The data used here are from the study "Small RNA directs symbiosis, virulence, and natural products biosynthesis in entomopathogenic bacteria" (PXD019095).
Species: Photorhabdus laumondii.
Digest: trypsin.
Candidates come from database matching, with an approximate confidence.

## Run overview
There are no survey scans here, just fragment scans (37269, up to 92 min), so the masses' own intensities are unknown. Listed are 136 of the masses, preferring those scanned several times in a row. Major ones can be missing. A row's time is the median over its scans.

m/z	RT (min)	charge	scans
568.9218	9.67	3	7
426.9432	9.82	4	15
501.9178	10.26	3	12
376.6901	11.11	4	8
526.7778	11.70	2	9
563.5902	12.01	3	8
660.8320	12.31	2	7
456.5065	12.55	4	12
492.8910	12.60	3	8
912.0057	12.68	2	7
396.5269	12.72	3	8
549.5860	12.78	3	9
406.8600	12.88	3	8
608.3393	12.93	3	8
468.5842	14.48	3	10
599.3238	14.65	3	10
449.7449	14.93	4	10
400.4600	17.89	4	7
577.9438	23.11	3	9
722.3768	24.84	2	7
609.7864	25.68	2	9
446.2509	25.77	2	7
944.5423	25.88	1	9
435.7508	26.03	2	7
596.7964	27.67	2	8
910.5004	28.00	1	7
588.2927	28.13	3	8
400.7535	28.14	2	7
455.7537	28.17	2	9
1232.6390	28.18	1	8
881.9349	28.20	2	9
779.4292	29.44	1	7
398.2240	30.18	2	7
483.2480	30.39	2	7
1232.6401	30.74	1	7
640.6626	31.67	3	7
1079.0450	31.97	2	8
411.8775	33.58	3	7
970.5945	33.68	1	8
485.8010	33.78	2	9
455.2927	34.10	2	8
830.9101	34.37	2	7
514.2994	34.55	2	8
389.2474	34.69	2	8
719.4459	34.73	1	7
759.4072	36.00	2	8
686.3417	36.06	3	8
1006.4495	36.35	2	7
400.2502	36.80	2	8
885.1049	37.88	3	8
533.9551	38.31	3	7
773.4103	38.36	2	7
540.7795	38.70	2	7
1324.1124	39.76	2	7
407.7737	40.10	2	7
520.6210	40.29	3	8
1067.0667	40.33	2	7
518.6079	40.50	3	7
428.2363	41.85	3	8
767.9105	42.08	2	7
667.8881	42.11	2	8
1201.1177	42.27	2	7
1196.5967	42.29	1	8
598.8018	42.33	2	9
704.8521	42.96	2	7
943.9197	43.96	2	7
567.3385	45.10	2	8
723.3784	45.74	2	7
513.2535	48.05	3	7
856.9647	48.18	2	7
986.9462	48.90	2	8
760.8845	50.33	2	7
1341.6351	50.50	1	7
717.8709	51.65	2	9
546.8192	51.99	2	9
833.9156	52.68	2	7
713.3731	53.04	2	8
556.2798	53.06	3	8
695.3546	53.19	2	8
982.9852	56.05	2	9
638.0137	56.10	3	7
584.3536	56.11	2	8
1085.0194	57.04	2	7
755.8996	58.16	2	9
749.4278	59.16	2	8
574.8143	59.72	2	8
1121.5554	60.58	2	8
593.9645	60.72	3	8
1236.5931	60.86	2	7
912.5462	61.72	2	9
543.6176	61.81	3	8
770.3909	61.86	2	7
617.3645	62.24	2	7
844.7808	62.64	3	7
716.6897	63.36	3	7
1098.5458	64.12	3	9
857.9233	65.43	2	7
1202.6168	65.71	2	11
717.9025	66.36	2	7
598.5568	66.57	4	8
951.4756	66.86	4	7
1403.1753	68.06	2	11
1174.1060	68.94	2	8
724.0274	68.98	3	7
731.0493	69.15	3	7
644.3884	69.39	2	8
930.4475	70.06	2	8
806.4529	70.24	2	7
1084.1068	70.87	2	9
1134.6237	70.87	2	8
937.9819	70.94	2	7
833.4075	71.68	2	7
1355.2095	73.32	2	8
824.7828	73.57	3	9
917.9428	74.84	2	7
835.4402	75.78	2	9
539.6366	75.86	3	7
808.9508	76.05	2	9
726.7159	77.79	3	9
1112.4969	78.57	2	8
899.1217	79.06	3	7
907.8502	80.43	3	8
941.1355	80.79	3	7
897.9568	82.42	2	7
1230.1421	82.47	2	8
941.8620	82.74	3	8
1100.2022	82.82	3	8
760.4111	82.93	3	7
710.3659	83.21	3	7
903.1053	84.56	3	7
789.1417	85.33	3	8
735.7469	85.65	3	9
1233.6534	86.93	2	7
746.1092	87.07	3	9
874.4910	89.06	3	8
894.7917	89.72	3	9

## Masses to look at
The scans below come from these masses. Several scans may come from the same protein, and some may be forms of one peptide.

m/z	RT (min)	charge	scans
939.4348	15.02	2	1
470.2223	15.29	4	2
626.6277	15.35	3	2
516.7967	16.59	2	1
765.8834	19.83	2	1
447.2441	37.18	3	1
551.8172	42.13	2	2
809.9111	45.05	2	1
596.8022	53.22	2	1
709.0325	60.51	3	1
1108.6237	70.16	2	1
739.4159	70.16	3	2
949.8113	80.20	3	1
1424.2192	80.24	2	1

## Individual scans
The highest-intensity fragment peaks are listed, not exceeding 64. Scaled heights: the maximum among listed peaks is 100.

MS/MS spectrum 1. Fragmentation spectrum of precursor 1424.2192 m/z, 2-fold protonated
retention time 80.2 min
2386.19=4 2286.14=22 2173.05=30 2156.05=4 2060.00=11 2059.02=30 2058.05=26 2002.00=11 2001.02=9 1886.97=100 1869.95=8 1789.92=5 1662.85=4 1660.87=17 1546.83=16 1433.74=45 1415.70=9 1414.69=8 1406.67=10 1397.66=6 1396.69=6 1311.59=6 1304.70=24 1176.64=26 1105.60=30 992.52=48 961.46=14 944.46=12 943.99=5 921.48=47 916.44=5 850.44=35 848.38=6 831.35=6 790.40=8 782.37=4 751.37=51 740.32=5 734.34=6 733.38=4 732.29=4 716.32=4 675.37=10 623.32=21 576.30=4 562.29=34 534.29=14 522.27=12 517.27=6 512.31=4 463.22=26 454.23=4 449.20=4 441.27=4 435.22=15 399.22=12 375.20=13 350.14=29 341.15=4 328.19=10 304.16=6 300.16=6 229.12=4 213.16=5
Marked peaks:
ion	m/z
y2 +ER	304.16
y3 +A	375.20
y4 +F	522.27
y5 +T	623.32
y6 +Q	751.37
y7 +V	850.44
y8 +A	921.48
y9 +A	992.52
y10 +L	1105.60
y11 +A	1176.64
y12 +Q	1304.70
y13 +E	1433.74
y14 +I	1546.83
y15 +N	1660.87
y16 +E	1789.92
y17 +P	1886.97
y17++	943.99
y18 +N	2001.02
y19 +G	2058.05
y20 +D	2173.05
y21 +I	2286.14
b3 +YAD	350.14
b4 +L	463.22
b5 +V	562.29
b6 +I	675.37
b7 +D	790.40
b9 +GN	961.46
b13	1414.69
y6-NH3	734.34
y17-NH3	1869.95
b13-NH3	1397.66
a4	435.22
a5	534.29
prec-NH3++	1415.70
int LV	213.16
int DL	229.12
int ADL	300.16
int DLV	328.19
int NPE	341.15
int ADLV	399.22
int DLVI	441.27
int TFAE	449.20
int PENI	454.23
y18 13C	2002.00
y19 13C	2059.02
y19 13C2	2060.00
Likeliest peptide: YADLVIDGNPENIEQALAAVQTFAER
Estimated confidence: 99%
From: ATP-grasp domain-containing protein (GPY51_02720, A0A6L9JM75)

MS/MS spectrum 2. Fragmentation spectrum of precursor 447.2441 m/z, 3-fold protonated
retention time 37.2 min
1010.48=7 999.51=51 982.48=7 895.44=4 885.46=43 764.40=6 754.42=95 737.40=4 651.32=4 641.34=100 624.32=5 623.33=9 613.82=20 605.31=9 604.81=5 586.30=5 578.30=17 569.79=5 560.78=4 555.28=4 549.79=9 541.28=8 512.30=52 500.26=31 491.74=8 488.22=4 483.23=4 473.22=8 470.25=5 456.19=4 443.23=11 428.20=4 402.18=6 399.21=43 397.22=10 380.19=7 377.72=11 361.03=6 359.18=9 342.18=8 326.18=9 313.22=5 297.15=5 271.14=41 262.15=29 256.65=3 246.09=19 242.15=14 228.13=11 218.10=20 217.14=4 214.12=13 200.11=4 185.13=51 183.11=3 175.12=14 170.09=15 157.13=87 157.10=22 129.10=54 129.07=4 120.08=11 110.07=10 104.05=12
Marked peaks:
ion	m/z
y1 +R	175.12
y2 +S	262.15
y3 +H	399.21
y3++	200.11
y4 +L	512.30
y4++	256.65
y5 +E	641.34
y6 +L	754.42
y6++	377.72
y7 +M	885.46
y7++	443.23
y8 +N	999.51
y8++	500.26
y9++ +V	549.79
y10++ +G	578.30
y11++ +A	613.82
b2 +IA	185.13
b3 +G	242.15
b6 +VNM	586.30
y5-H2O	623.33
y6-NH3	737.40
y8-NH3	982.48
y8-NH3++	491.74
y9-NH3++	541.28
y10-NH3++	569.79
y11-H2O++	604.81
y11-NH3++	605.31
a2	157.13
int AG	129.07
int GV-CO	129.10
int GV	157.10
int VN	214.12
int NM-CO	218.10
int AGV	228.13
int NM	246.09
int GVN	271.14
int AGVN	342.18
int NML	359.18
int ELH	380.19
int GVNM	402.18
int NMLE	488.22
immonium M	104.05
immonium H	110.07
y5-H2O 13C	624.32
Likeliest peptide: IAGVNMLELHSR
Estimated confidence: 99%
From: ATP-grasp domain-containing protein (GPY51_02720, A0A6L9JM75)

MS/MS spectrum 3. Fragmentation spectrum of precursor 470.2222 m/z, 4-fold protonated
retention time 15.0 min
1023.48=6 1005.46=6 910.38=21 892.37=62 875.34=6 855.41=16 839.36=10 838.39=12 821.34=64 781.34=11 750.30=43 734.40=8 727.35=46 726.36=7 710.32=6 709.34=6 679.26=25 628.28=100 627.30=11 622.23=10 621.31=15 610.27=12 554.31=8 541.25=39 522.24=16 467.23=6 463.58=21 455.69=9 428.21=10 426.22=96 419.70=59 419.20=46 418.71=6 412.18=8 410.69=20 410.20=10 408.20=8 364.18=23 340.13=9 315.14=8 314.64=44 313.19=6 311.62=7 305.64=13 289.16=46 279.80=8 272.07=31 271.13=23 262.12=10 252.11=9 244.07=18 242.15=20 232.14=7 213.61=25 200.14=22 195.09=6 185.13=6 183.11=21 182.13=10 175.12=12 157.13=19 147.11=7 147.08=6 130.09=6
Marked peaks:
ion	m/z
y1 +R	175.12
y2 +G	232.14
y3 +G	289.16
y4 +H	426.22
y4++	213.61
y5 +N[+0.9840]	541.25
y5++	271.13
y6 +S	628.28
y6++	314.64
y7 +V	727.35
y7++	364.18
y8 +Q	855.41
y8++	428.21
b9	910.38
b9++	455.69
y6-H2O	610.27
y6-H2O++	305.64
y7-H2O	709.34
y7-NH3	710.32
y8-NH3	838.39
y8-H2O++	419.20
y8-NH3++	419.70
b2-H2O	272.07
b5-H2O++	311.62
b6-H2O	679.26
b6-H2O++	340.13
b7-H2O	750.30
b8-H2O	821.34
b9-H2O	892.37
b10-H2O	1005.46
int AI-CO	157.13
int AI	185.13
int HG	195.09
int IQ	242.15
int NH	252.11
int AIQ	313.19
int VNHG	408.20
y6++ 13C	315.14
Likeliest peptide: EC[+57.0215]VNHGAAAIQVSN[+0.9840]HGGR
Estimated confidence: 99%
From: Uncharacterized protein (GPY51_18325, A0A6L9JPH8)

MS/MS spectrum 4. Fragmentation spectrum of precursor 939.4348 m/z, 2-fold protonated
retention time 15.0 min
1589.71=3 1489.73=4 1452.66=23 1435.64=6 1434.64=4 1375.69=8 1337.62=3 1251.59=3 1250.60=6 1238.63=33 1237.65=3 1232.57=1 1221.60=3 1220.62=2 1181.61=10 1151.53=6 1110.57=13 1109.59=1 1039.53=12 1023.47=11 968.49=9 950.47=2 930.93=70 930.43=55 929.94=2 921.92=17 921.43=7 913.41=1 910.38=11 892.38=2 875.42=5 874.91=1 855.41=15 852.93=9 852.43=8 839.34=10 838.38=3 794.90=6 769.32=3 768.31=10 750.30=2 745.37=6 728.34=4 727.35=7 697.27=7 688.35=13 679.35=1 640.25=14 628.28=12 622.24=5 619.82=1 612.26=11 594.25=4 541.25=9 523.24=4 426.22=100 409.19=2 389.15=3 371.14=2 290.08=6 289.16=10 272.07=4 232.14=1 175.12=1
Same neutral mass as scan 3, at another charge and at about the same time. The peaks in common include that scan's y1, y2, y3, y4, y5, y6, y7 and y8.
Marked peaks:
ion	m/z
y1 +R	175.12
y2 +G	232.14
y3 +G	289.16
y4 +H	426.22
y5 +N[+0.9840]	541.25
y6 +S	628.28
y7 +V	727.35
y8 +Q	855.41
y9 +I	968.49
y10 +A	1039.53
y11 +A	1110.57
y12 +A	1181.61
y13 +G	1238.63
y13++	619.82
y14 +H	1375.69
y14++	688.35
y15 +N	1489.73
y15++	745.37
y16++ +V	794.90
y17++ +C[+57.0215]	874.91
b2 +EC[+57.0215]	290.08
b3 +V	389.15
b5 +NH	640.25
b6 +G	697.27
b7 +A	768.31
b8 +A	839.34
b9 +A	910.38
b10 +I	1023.47
b11 +Q	1151.53
b12 +V	1250.60
b13 +S	1337.62
b14 +N[+0.9840]	1452.66
b15 +H	1589.71
y4-NH3	409.19
y8-NH3	838.38
y13-H2O	1220.62
y13-NH3	1221.60
b2-H2O	272.07
b3-H2O	371.14
b5-H2O	622.24
b7-H2O	750.30
b9-H2O	892.38
b14-H2O	1434.64
b14-NH3	1435.64
a5	612.26
prec-H2O++	930.43
prec-NH3++	930.93
b7 13C	769.32
b12 13C	1251.59
Likeliest peptide: EC[+57.0215]VNHGAAAIQVSN[+0.9840]HGGR
Estimated confidence: 99%
From: Uncharacterized protein (GPY51_18325, A0A6L9JPH8)

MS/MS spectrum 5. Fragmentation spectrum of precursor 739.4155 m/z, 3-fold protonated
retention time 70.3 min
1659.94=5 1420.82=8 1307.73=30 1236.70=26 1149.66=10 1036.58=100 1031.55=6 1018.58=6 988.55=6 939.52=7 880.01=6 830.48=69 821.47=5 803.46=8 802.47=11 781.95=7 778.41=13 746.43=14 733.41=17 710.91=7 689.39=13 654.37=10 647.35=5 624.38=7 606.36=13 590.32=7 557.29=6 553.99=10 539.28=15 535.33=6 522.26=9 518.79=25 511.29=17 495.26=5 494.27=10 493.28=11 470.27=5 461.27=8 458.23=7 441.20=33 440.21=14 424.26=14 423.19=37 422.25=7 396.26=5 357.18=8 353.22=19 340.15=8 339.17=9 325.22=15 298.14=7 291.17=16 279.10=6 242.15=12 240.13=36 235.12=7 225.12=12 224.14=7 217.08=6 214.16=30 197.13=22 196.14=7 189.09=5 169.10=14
Marked peaks:
ion	m/z
y3 +GSK	291.17
y5 +AV	461.27
y6 +E	590.32
y7 +V	689.39
y8 +I	802.47
y9 +H	939.52
y9++	470.27
y10 +P	1036.58
y10++	518.79
y11 +L	1149.66
y12 +S	1236.70
y13 +A	1307.73
y14 +I	1420.82
y14++	710.91
y15++ +A	746.43
y16++ +A	781.95
y17 +P	1659.94
y17++	830.48
y18++ +V	880.01
b2 +QL	242.15
b3 +D	357.18
b4 +T	458.23
b5 +V	557.29
y10-H2O	1018.58
y17-H2O++	821.47
b2-H2O	224.14
b2-NH3	225.12
b3-H2O	339.17
b3-NH3	340.15
b4-H2O	440.21
b4-NH3	441.20
b5-H2O	539.28
b8-H2O	778.41
a2	214.16
prec-H2O+++	733.41
int PA	169.10
int DT-CO	189.09
int VP	197.13
int DT	217.08
int PH	235.12
int PAA	240.13
int PAAI	353.22
int PAAIA	424.26
int PAAIAS	511.29
int PHIVEA	647.35
y8 13C	803.46
Likeliest peptide: QLDTVPAAIASLPHIVEAVGSK
Estimated confidence: 99%
From: Uncharacterized protein (GPY51_18325, A0A6L9JPH8)

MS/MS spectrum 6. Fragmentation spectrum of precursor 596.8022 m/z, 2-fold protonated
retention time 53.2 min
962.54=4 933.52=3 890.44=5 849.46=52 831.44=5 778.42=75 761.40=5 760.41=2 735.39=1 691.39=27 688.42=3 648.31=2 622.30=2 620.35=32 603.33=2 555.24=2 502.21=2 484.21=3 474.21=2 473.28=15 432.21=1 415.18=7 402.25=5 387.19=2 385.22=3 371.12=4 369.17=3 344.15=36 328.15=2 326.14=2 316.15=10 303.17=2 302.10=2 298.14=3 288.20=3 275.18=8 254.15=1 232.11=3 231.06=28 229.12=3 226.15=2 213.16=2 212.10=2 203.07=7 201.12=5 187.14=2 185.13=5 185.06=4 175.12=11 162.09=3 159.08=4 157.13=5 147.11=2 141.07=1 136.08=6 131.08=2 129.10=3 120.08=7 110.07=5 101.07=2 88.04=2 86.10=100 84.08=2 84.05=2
Marked peaks:
ion	m/z
y1 +R	175.12
y2 +L	288.20
y3 +N	402.25
y4 +A	473.28
y5 +F	620.35
y6 +A	691.39
y7 +S	778.42
y8 +A	849.46
y9 +L	962.54
b2 +DD	231.06
b3 +L	344.15
b4 +A	415.18
b5 +S	502.21
y3-NH3	385.22
y5-NH3	603.33
y7-H2O	760.41
y7-NH3	761.40
y8-H2O	831.44
b3-H2O	326.14
b5-H2O	484.21
b6-H2O	555.24
a1	88.04
a2	203.07
a3	316.15
a4	387.19
int AS-CO	131.08
int AS-H2O	141.07
int LA-CO	157.13
int AS	159.08
int LA	185.13
int DL-CO	201.12
int DL	229.12
immonium L/I	86.10
immonium F	120.08
Likeliest peptide: DDLASAFANLR
Estimated confidence: 99%
From: ATP-grasp domain-containing protein (GPY51_02720, A0A6L9JM75)

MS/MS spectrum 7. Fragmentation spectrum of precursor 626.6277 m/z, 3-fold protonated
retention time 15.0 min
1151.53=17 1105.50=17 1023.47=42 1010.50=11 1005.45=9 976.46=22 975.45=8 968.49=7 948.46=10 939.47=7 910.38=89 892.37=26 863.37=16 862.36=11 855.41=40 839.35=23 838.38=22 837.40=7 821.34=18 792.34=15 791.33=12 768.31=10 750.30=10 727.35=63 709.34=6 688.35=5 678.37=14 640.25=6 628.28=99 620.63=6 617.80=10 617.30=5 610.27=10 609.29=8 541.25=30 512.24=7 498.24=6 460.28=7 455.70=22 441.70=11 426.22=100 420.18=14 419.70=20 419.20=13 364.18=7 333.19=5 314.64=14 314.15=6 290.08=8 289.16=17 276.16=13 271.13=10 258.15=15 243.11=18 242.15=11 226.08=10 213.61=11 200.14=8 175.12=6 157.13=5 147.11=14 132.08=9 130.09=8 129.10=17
The same neutral mass as scan 3, in a different charge state and at about the same time. Shared peaks include scan 3's y4++, y5, y5++, y6, y6++, y7, y7++ and y8.
Marked peaks:
ion	m/z
y1 +R	175.12
y3 +GG	289.16
y4 +H	426.22
y4++	213.61
y5 +N[+0.9840]	541.25
y5++	271.13
y6 +S	628.28
y6++	314.64
y7 +V	727.35
y7++	364.18
y8 +Q	855.41
y9 +I	968.49
y14++	688.35
b2 +EC[+57.0215]	290.08
b5 +VNH	640.25
b7 +GA	768.31
b8 +A	839.35
b8++	420.18
b9 +A	910.38
b9++	455.70
b10 +I	1023.47
b10++	512.24
b11 +Q	1151.53
y6-H2O	610.27
y7-H2O	709.34
y8-H2O	837.40
y8-NH3	838.38
y8-H2O++	419.20
y8-NH3++	419.70
b7-H2O	750.30
b8-H2O	821.34
b9-H2O	892.37
b10-H2O	1005.45
prec-H2O+++	620.63
int IQ	242.15
Likeliest peptide: EC[+57.0215]VNHGAAAIQVSN[+0.9840]HGGR
Estimated confidence: 99%
From: Uncharacterized protein (GPY51_18325, A0A6L9JPH8)

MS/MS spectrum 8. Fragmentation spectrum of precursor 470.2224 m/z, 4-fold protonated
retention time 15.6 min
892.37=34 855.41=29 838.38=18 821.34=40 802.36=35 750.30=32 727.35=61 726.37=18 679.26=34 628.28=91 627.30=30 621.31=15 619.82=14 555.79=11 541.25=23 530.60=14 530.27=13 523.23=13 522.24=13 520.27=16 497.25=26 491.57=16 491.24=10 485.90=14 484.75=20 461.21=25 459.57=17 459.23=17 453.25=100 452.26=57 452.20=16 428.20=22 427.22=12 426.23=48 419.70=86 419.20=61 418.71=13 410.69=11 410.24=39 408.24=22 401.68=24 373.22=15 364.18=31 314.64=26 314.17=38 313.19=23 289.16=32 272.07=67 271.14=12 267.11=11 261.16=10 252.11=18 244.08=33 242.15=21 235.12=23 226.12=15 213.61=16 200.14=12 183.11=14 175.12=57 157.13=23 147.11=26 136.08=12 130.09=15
The same neutral mass as scan 7, in a different charge state. The peaks in common include scan 7's y4, y4++, y5, y6, y6++, y7, y7++ and y8.
Marked peaks:
ion	m/z
y1 +R	175.12
y3 +GG	289.16
y4 +H	426.23
y4++	213.61
y5 +N[+0.9840]	541.25
y6 +S	628.28
y6++	314.64
y7 +V	727.35
y7++	364.18
y8 +Q	855.41
y8++	428.20
y9++ +I	484.75
y10++ +A	520.27
y11++ +A	555.79
y13++ +GA	619.82
y14+++ +H	459.23
y15+++ +N	497.25
y16+++ +V	530.27
y8-NH3	838.38
y8-H2O++	419.20
y8-NH3++	419.70
b2-H2O	272.07
b6-H2O	679.26
b7-H2O	750.30
b8-H2O	821.34
b9-H2O	892.37
int IQ	242.15
int NH	252.11
int GAAA	271.14
int AIQ	313.19
y4 13C	427.22
y14+++ 13C	459.57
y16+++ 13C	530.60
Likeliest peptide: EC[+57.0215]VNHGAAAIQVSN[+0.9840]HGGR
Estimated confidence: 99%
From: Uncharacterized protein (GPY51_18325, A0A6L9JPH8)

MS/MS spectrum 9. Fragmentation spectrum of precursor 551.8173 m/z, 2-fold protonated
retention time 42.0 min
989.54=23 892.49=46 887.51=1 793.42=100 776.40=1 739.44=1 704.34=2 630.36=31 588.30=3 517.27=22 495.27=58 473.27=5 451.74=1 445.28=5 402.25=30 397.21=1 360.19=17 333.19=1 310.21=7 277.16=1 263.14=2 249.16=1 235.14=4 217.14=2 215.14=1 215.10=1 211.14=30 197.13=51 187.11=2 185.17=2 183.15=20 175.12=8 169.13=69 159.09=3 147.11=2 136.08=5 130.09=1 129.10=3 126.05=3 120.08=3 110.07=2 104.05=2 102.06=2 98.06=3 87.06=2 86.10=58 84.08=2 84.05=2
Marked peaks:
ion	m/z
y1 +R	175.12
y4 +GGI	402.25
y5 +D	517.27
y6 +L	630.36
y7 +Y	793.42
y7++	397.21
y8 +V	892.49
y9 +P	989.54
y9++	495.27
b2 +IP	211.14
b3 +V	310.21
b4 +Y	473.27
y7-NH3	776.40
a2	183.15
a4	445.28
int PV-CO	169.13
int PV	197.13
int VY-CO	235.14
int YL-CO	249.16
int VY	263.14
int YL	277.16
int PVY	360.19
int PVYLD	588.30
immonium L/I	86.10
immonium Y	136.08
Likeliest peptide: IPVYLDGGIR
Estimated confidence: 99%
From: Uncharacterized protein (GPY51_18325, A0A6L9JPH8)

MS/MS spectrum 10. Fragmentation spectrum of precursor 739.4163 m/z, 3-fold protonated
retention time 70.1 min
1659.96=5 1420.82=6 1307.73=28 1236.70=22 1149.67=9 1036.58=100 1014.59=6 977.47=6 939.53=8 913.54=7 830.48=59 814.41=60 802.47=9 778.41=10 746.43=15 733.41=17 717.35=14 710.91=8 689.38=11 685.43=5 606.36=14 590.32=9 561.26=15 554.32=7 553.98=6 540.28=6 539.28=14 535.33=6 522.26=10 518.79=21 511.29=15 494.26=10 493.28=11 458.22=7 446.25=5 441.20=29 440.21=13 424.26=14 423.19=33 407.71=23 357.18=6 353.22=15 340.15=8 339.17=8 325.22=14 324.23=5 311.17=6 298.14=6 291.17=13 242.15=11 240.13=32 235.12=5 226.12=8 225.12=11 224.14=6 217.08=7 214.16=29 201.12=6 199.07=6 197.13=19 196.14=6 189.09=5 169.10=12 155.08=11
Same precursor as scan 5 and at about the same time. Shared peaks include that scan's y11, y12, y13, y14, y14++, y15++, y17 and y17++.
Marked peaks:
ion	m/z
y3 +GSK	291.17
y6 +EAV	590.32
y7 +V	689.38
y8 +I	802.47
y9 +H	939.53
y10 +P	1036.58
y10++	518.79
y11 +L	1149.67
y12 +S	1236.70
y13 +A	1307.73
y14 +I	1420.82
y14++	710.91
y15++ +A	746.43
y17 +PA	1659.96
y17++	830.48
b2 +QL	242.15
b3 +D	357.18
b4 +T	458.22
b2-H2O	224.14
b2-NH3	225.12
b3-H2O	339.17
b3-NH3	340.15
b4-H2O	440.21
b4-NH3	441.20
b5-H2O	539.28
b8-H2O	778.41
a2	214.16
prec-H2O+++	733.41
int PA	169.10
int DT-CO	189.09
int VP	197.13
int DT-H2O	199.07
int TV	201.12
int DT	217.08
int PH	235.12
int PAA	240.13
int PAAI	353.22
int PAAIA	424.26
int PAAIAS	511.29
b5-H2O 13C	540.28
Likeliest peptide: QLDTVPAAIASLPHIVEAVGSK
Estimated confidence: 99%
From: Uncharacterized protein (GPY51_18325, A0A6L9JPH8)
Likely co-fragmented peptide: LPIITFIDTPGAYPGVGAEER [z=3] - b3 324.23, y5 561.26, b6 685.43, y7 717.35, y8 814.41, b8 913.54, y9 977.47, b9 1014.59

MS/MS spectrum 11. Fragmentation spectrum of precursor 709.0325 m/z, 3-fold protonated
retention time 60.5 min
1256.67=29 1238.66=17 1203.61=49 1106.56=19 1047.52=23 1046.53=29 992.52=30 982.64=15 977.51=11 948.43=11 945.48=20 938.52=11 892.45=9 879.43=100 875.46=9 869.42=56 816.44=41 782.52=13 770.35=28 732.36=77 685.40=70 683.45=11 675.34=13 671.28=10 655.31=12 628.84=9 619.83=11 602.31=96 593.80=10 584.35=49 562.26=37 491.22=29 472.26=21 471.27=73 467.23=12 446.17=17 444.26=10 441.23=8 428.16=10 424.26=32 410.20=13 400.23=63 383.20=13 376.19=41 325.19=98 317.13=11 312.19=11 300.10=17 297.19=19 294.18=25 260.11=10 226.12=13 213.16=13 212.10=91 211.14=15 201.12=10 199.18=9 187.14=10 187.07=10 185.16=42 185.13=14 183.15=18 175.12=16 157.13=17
Marked peaks:
ion	m/z
y1 +R	175.12
y4 +PGA	400.23
y5 +A	471.27
y6 +I	584.35
y7 +T	685.40
y8 +M	816.44
y9 +E	945.48
y10 +T	1046.53
y12 +PL	1256.67
y12++	628.84
b2 +EG	187.07
b4 +MQ	446.17
b8	770.35
b9 +V	869.42
y4-NH3	383.20
y12-H2O	1238.66
y12-H2O++	619.83
b3-H2O	300.10
b4-H2O	428.16
int PGA	226.12
int PLT-H2O	294.18
int PLT	312.19
int GMQ	317.13
int PGAV	325.19
int PGAVV	424.26
int PLTE	441.23
y5 13C	472.26
y10 13C	1047.52
Likeliest peptide: EGMQPGAVVPLTEMTIAPGAR
Estimated confidence: 99%
From: ATP-grasp domain-containing protein (GPY51_02720, A0A6L9JM75)

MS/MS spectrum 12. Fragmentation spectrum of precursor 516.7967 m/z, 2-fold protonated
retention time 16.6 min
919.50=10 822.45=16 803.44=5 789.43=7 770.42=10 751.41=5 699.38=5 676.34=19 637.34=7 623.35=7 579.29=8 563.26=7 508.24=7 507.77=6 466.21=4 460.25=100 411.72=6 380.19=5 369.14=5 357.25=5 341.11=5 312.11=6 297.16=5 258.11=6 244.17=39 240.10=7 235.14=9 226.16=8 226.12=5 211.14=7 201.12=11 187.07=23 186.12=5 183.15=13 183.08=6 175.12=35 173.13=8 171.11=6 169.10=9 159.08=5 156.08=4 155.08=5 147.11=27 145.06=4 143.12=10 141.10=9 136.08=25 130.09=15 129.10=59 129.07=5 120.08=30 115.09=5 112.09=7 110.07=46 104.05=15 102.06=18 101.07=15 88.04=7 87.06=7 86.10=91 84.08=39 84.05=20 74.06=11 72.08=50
Marked peaks:
ion	m/z
y1 +K	147.11
y2 +P	244.17
y3 +L	357.25
y5 +HE	623.35
y6 +Q	751.41
y7 +A	822.45
y7++	411.72
y8 +P	919.50
y8++	460.25
b2 +LP	211.14
b6	676.34
b7 +L	789.43
y1-H2O	129.10
y1-NH3	130.09
y2-H2O	226.16
a2	183.15
int PA-CO	141.10
int PA	169.10
int PAQ	297.16
int HEL	380.19
int AQHE	466.21
int PAQHE	563.26
immonium E-H2O	84.05
immonium K-NH3	84.08
immonium L/I	86.10
immonium Q	101.07
immonium E	102.06
immonium H	110.07
Likeliest peptide: LPAQHELPK
Estimated confidence: 99%
From: ATP-grasp domain-containing protein (GPY51_02720, A0A6L9JM75)

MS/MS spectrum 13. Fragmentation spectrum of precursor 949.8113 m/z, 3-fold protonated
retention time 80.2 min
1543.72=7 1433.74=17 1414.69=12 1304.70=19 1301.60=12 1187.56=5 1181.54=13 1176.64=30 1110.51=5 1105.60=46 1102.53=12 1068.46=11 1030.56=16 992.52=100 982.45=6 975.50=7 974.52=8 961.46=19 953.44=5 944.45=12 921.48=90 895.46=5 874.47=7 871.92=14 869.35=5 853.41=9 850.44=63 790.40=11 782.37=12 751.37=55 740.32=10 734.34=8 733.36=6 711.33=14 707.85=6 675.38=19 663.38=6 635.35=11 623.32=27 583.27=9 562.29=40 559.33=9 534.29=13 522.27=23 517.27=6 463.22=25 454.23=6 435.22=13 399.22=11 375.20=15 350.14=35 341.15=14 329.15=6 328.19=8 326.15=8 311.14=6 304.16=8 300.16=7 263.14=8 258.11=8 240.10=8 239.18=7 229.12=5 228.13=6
The same neutral mass as scan 1, in a different charge state and at about the same time. Recurring here: scan 1's y6, y7, y8, y9, y10, y11, y12 and y13.
Marked peaks:
ion	m/z
y2 +ER	304.16
y3 +A	375.20
y4 +F	522.27
y5 +T	623.32
y6 +Q	751.37
y7 +V	850.44
y8 +A	921.48
y9 +A	992.52
y10 +L	1105.60
y11 +A	1176.64
y12 +Q	1304.70
y13 +E	1433.74
y16++ +ENI	895.46
b3 +YAD	350.14
b4 +L	463.22
b5 +V	562.29
b6 +I	675.38
b7 +D	790.40
b9 +GN	961.46
b11 +PE	1187.56
b12 +N	1301.60
b13 +I	1414.69
b14 +E	1543.72
y6-H2O	733.36
y6-NH3	734.34
b9-NH3	944.45
a4	435.22
a5	534.29
int NI	228.13
int DL	229.12
int EQ-H2O	240.10
int EQ	258.11
int ADL	300.16
int EQA-H2O	311.14
int DLV	328.19
int EQA	329.15
int NPE	341.15
int ADLV	399.22
int PENI	454.23
int PENIE	583.27
int PENIEQ	711.33
Likeliest peptide: YADLVIDGNPENIEQALAAVQTFAER
Estimated confidence: 99%
From: ATP-grasp domain-containing protein (GPY51_02720, A0A6L9JM75)

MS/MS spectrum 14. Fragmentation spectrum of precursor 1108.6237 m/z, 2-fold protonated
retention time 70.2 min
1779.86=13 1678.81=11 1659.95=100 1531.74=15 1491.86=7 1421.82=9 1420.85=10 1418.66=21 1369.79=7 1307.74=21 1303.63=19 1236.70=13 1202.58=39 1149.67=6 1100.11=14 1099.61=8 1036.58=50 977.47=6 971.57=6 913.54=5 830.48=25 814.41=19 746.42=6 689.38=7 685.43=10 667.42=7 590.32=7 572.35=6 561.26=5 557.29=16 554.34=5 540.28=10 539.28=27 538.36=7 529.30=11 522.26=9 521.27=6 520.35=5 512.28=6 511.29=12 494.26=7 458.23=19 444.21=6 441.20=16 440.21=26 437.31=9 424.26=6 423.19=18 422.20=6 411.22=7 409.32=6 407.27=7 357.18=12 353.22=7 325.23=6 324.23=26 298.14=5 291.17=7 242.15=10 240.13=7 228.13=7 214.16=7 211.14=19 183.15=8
Same neutral mass as scan 10, at another charge and at about the same time. Shared peaks include that scan's y6, y7, y10, y11, y12, y13, y17 and y17++.
Marked peaks:
ion	m/z
y3 +GSK	291.17
y6 +EAV	590.32
y7 +V	689.38
y10 +PHI	1036.58
y11 +L	1149.67
y12 +S	1236.70
y13 +A	1307.74
y15 +AI	1491.86
y17 +PA	1659.95
y17++	830.48
b2 +QL	242.15
b3 +D	357.18
b4 +T	458.23
b5 +V	557.29
b4-H2O	440.21
b4-NH3	441.20
b5-H2O	539.28
a2	214.16
a5	529.30
prec-H2O++	1099.61
prec-NH3++	1100.11
int AVG	228.13
int PAA	240.13
int PAAI	353.22
int PAAIA	424.26
int PAAIAS	511.29
b5-H2O 13C	540.28
Likeliest peptide: QLDTVPAAIASLPHIVEAVGSK
Estimated confidence: 99%
From: Uncharacterized protein (GPY51_18325, A0A6L9JPH8)
Likely co-fragmented peptide: LPIITFIDTPGAYPGVGAEER [z=2] - b2 211.14, b3 324.23, b4 437.31, b5 538.36, y5 561.26, b6 685.43, y8 814.41, b8 913.54, y9 977.47, y12 1202.58, y13 1303.63, y14 1418.66, y15 1531.74, y16 1678.81, y17 1779.86

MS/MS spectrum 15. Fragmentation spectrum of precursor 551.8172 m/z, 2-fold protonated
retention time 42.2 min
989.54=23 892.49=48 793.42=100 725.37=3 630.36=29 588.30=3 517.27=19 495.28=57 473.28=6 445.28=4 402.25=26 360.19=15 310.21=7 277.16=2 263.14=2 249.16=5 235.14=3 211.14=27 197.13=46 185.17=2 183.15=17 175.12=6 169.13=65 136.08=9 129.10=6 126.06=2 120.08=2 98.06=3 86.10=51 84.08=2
Same precursor as scan 9 and at about the same time. The peaks in common include that scan's y1, y4, y5, y6, y7, y8, y9 and y9++.
Marked peaks:
ion	m/z
y1 +R	175.12
y4 +GGI	402.25
y5 +D	517.27
y6 +L	630.36
y7 +Y	793.42
y8 +V	892.49
y9 +P	989.54
y9++	495.28
b2 +IP	211.14
b3 +V	310.21
b4 +Y	473.28
a2	183.15
a4	445.28
int PV-CO	169.13
int PV	197.13
int VY-CO	235.14
int YL-CO	249.16
int VY	263.14
int YL	277.16
int PVY	360.19
int PVYLD	588.30
immonium L/I	86.10
immonium Y	136.08
Likeliest peptide: IPVYLDGGIR
Estimated confidence: 99%
From: Uncharacterized protein (GPY51_18325, A0A6L9JPH8)

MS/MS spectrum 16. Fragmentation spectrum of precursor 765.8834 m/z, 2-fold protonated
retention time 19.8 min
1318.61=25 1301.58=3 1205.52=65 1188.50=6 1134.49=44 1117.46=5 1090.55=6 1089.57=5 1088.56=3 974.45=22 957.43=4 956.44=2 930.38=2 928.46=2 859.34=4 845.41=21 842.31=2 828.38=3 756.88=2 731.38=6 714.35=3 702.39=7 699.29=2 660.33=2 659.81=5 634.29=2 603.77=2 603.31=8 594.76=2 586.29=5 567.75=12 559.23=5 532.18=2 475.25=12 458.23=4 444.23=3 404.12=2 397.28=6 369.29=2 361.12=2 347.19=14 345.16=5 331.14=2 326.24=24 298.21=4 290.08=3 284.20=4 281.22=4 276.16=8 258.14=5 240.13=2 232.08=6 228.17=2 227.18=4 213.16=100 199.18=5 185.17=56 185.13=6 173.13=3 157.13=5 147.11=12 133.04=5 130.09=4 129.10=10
Marked peaks:
ion	m/z
y1 +K	147.11
y2 +E	276.16
y3 +A	347.19
y4 +Q	475.25
y5 +Q	603.31
y6 +Q	731.38
y7 +N	845.41
y8 +E	974.45
y9 +C[+57.0215]	1134.49
y9++	567.75
y10 +A	1205.52
y11 +I	1318.61
y11++	659.81
b2 +VL	213.16
b3 +I	326.24
b4 +A	397.28
b8	928.46
y1-H2O	129.10
y1-NH3	130.09
y2-H2O	258.14
y4-NH3	458.23
y5-NH3	586.29
y7-NH3	828.38
y8-H2O	956.44
y8-NH3	957.43
y9-NH3	1117.46
y9-NH3++	559.23
y10-NH3	1188.50
y10-NH3++	594.76
y11-NH3	1301.58
a2	185.17
a4	369.29
prec-H2O++	756.88
int IA-CO	157.13
int IA	185.13
int LI-CO	199.18
int LI	227.18
int AC[+57.0215]	232.08
int C[+57.0215]E	290.08
int LIA	298.21
int IAC[+57.0215]	345.16
int AC[+57.0215]E	361.12
int C[+57.0215]EN	404.12
int C[+57.0215]ENQ	532.18
immonium C(cam)	133.04
Likeliest peptide: VLIAC[+57.0215]ENQQQAEK
Estimated confidence: 99%
From: DNA polymerase III subunit chi (GPY51_10285, A0A6L9JRC8)

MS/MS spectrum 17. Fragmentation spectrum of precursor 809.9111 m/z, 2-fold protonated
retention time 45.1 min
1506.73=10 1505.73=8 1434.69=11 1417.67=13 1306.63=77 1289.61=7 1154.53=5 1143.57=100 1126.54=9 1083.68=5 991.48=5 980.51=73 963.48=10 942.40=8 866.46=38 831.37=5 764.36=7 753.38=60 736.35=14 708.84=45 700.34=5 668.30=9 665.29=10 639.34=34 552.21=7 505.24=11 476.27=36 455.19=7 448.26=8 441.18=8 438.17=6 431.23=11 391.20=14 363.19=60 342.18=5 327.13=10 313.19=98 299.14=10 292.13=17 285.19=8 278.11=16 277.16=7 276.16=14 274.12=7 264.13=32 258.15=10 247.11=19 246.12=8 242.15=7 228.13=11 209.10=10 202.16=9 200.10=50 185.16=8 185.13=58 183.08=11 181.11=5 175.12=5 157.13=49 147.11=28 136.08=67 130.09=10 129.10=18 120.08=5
Marked peaks:
ion	m/z
y1 +K	147.11
y2 +E	276.16
y3 +S	363.19
y4 +L	476.27
y10	1306.63
y11 +Q	1434.69
y12 +A	1505.73
b2 +IA	185.13
b3 +Q	313.19
b6 +YYN	753.38
b7 +L	866.46
b8 +N	980.51
b9 +Y	1143.57
y1-H2O	129.10
y1-NH3	130.09
y2-H2O	258.15
y10-NH3	1289.61
y11-NH3	1417.67
y11-H2O++	708.84
b6-NH3	736.35
b8-NH3	963.48
b9-NH3	1126.54
a2	157.13
a3	285.19
int AQ	200.10
int NL	228.13
int QY-CO	264.13
int YL	277.16
int YN	278.11
int QY	292.13
int YY-CO	299.14
int YY	327.13
int NLN	342.18
int YNL	391.20
int YYN	441.18
int QYY	455.19
int YNLN	505.24
immonium Y	136.08
y12 13C	1506.73
Likeliest peptide: IAQYYNLNYLSEK
Estimated confidence: 99%
From: ATP-grasp domain-containing protein (GPY51_02720, A0A6L9JM75)

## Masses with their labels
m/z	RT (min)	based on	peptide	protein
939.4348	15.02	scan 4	EC[+57.0215]VNHGAAAIQVSN[+0.9840]HGGR	Uncharacterized protein (A0A6L9JPH8)
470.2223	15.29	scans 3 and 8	EC[+57.0215]VNHGAAAIQVSN[+0.9840]HGGR	Uncharacterized protein (A0A6L9JPH8)
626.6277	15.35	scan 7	EC[+57.0215]VNHGAAAIQVSN[+0.9840]HGGR	Uncharacterized protein (A0A6L9JPH8)
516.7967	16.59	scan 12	LPAQHELPK	ATP-grasp domain-containing protein (A0A6L9JM75)
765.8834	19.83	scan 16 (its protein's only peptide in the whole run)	VLIAC[+57.0215]ENQQQAEK	DNA polymerase III subunit chi (A0A6L9JRC8) (rests on one peptide)
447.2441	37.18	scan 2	IAGVNMLELHSR	ATP-grasp domain-containing protein (A0A6L9JM75)
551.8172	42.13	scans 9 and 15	IPVYLDGGIR	Uncharacterized protein (A0A6L9JPH8)
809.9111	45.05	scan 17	IAQYYNLNYLSEK	ATP-grasp domain-containing protein (A0A6L9JM75)
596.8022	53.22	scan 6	DDLASAFANLR	ATP-grasp domain-containing protein (A0A6L9JM75)
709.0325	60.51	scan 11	EGMQPGAVVPLTEMTIAPGAR	ATP-grasp domain-containing protein (A0A6L9JM75)
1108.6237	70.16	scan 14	QLDTVPAAIASLPHIVEAVGSK	Uncharacterized protein (A0A6L9JPH8)
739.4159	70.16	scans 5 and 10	QLDTVPAAIASLPHIVEAVGSK	Uncharacterized protein (A0A6L9JPH8)
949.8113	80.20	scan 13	YADLVIDGNPENIEQALAAVQTFAER	ATP-grasp domain-containing protein (A0A6L9JM75)
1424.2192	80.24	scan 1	YADLVIDGNPENIEQALAAVQTFAER	ATP-grasp domain-containing protein (A0A6L9JM75)

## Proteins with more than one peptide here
- Scans 1, 2, 6, 11, 12, 13 and 17: 6 peptides of ATP-grasp domain-containing protein (GPY51_02720, A0A6L9JM75). These scans cover residues 44-103, 168-178, 302-313 and 348-356 of its 417 residues.
- Scans 3, 4, 5, 7, 8, 9, 10, 14 and 15: 3 peptides of Uncharacterized protein (GPY51_18325, A0A6L9JPH8). These scans cover residues 279-328 of its 396 residues.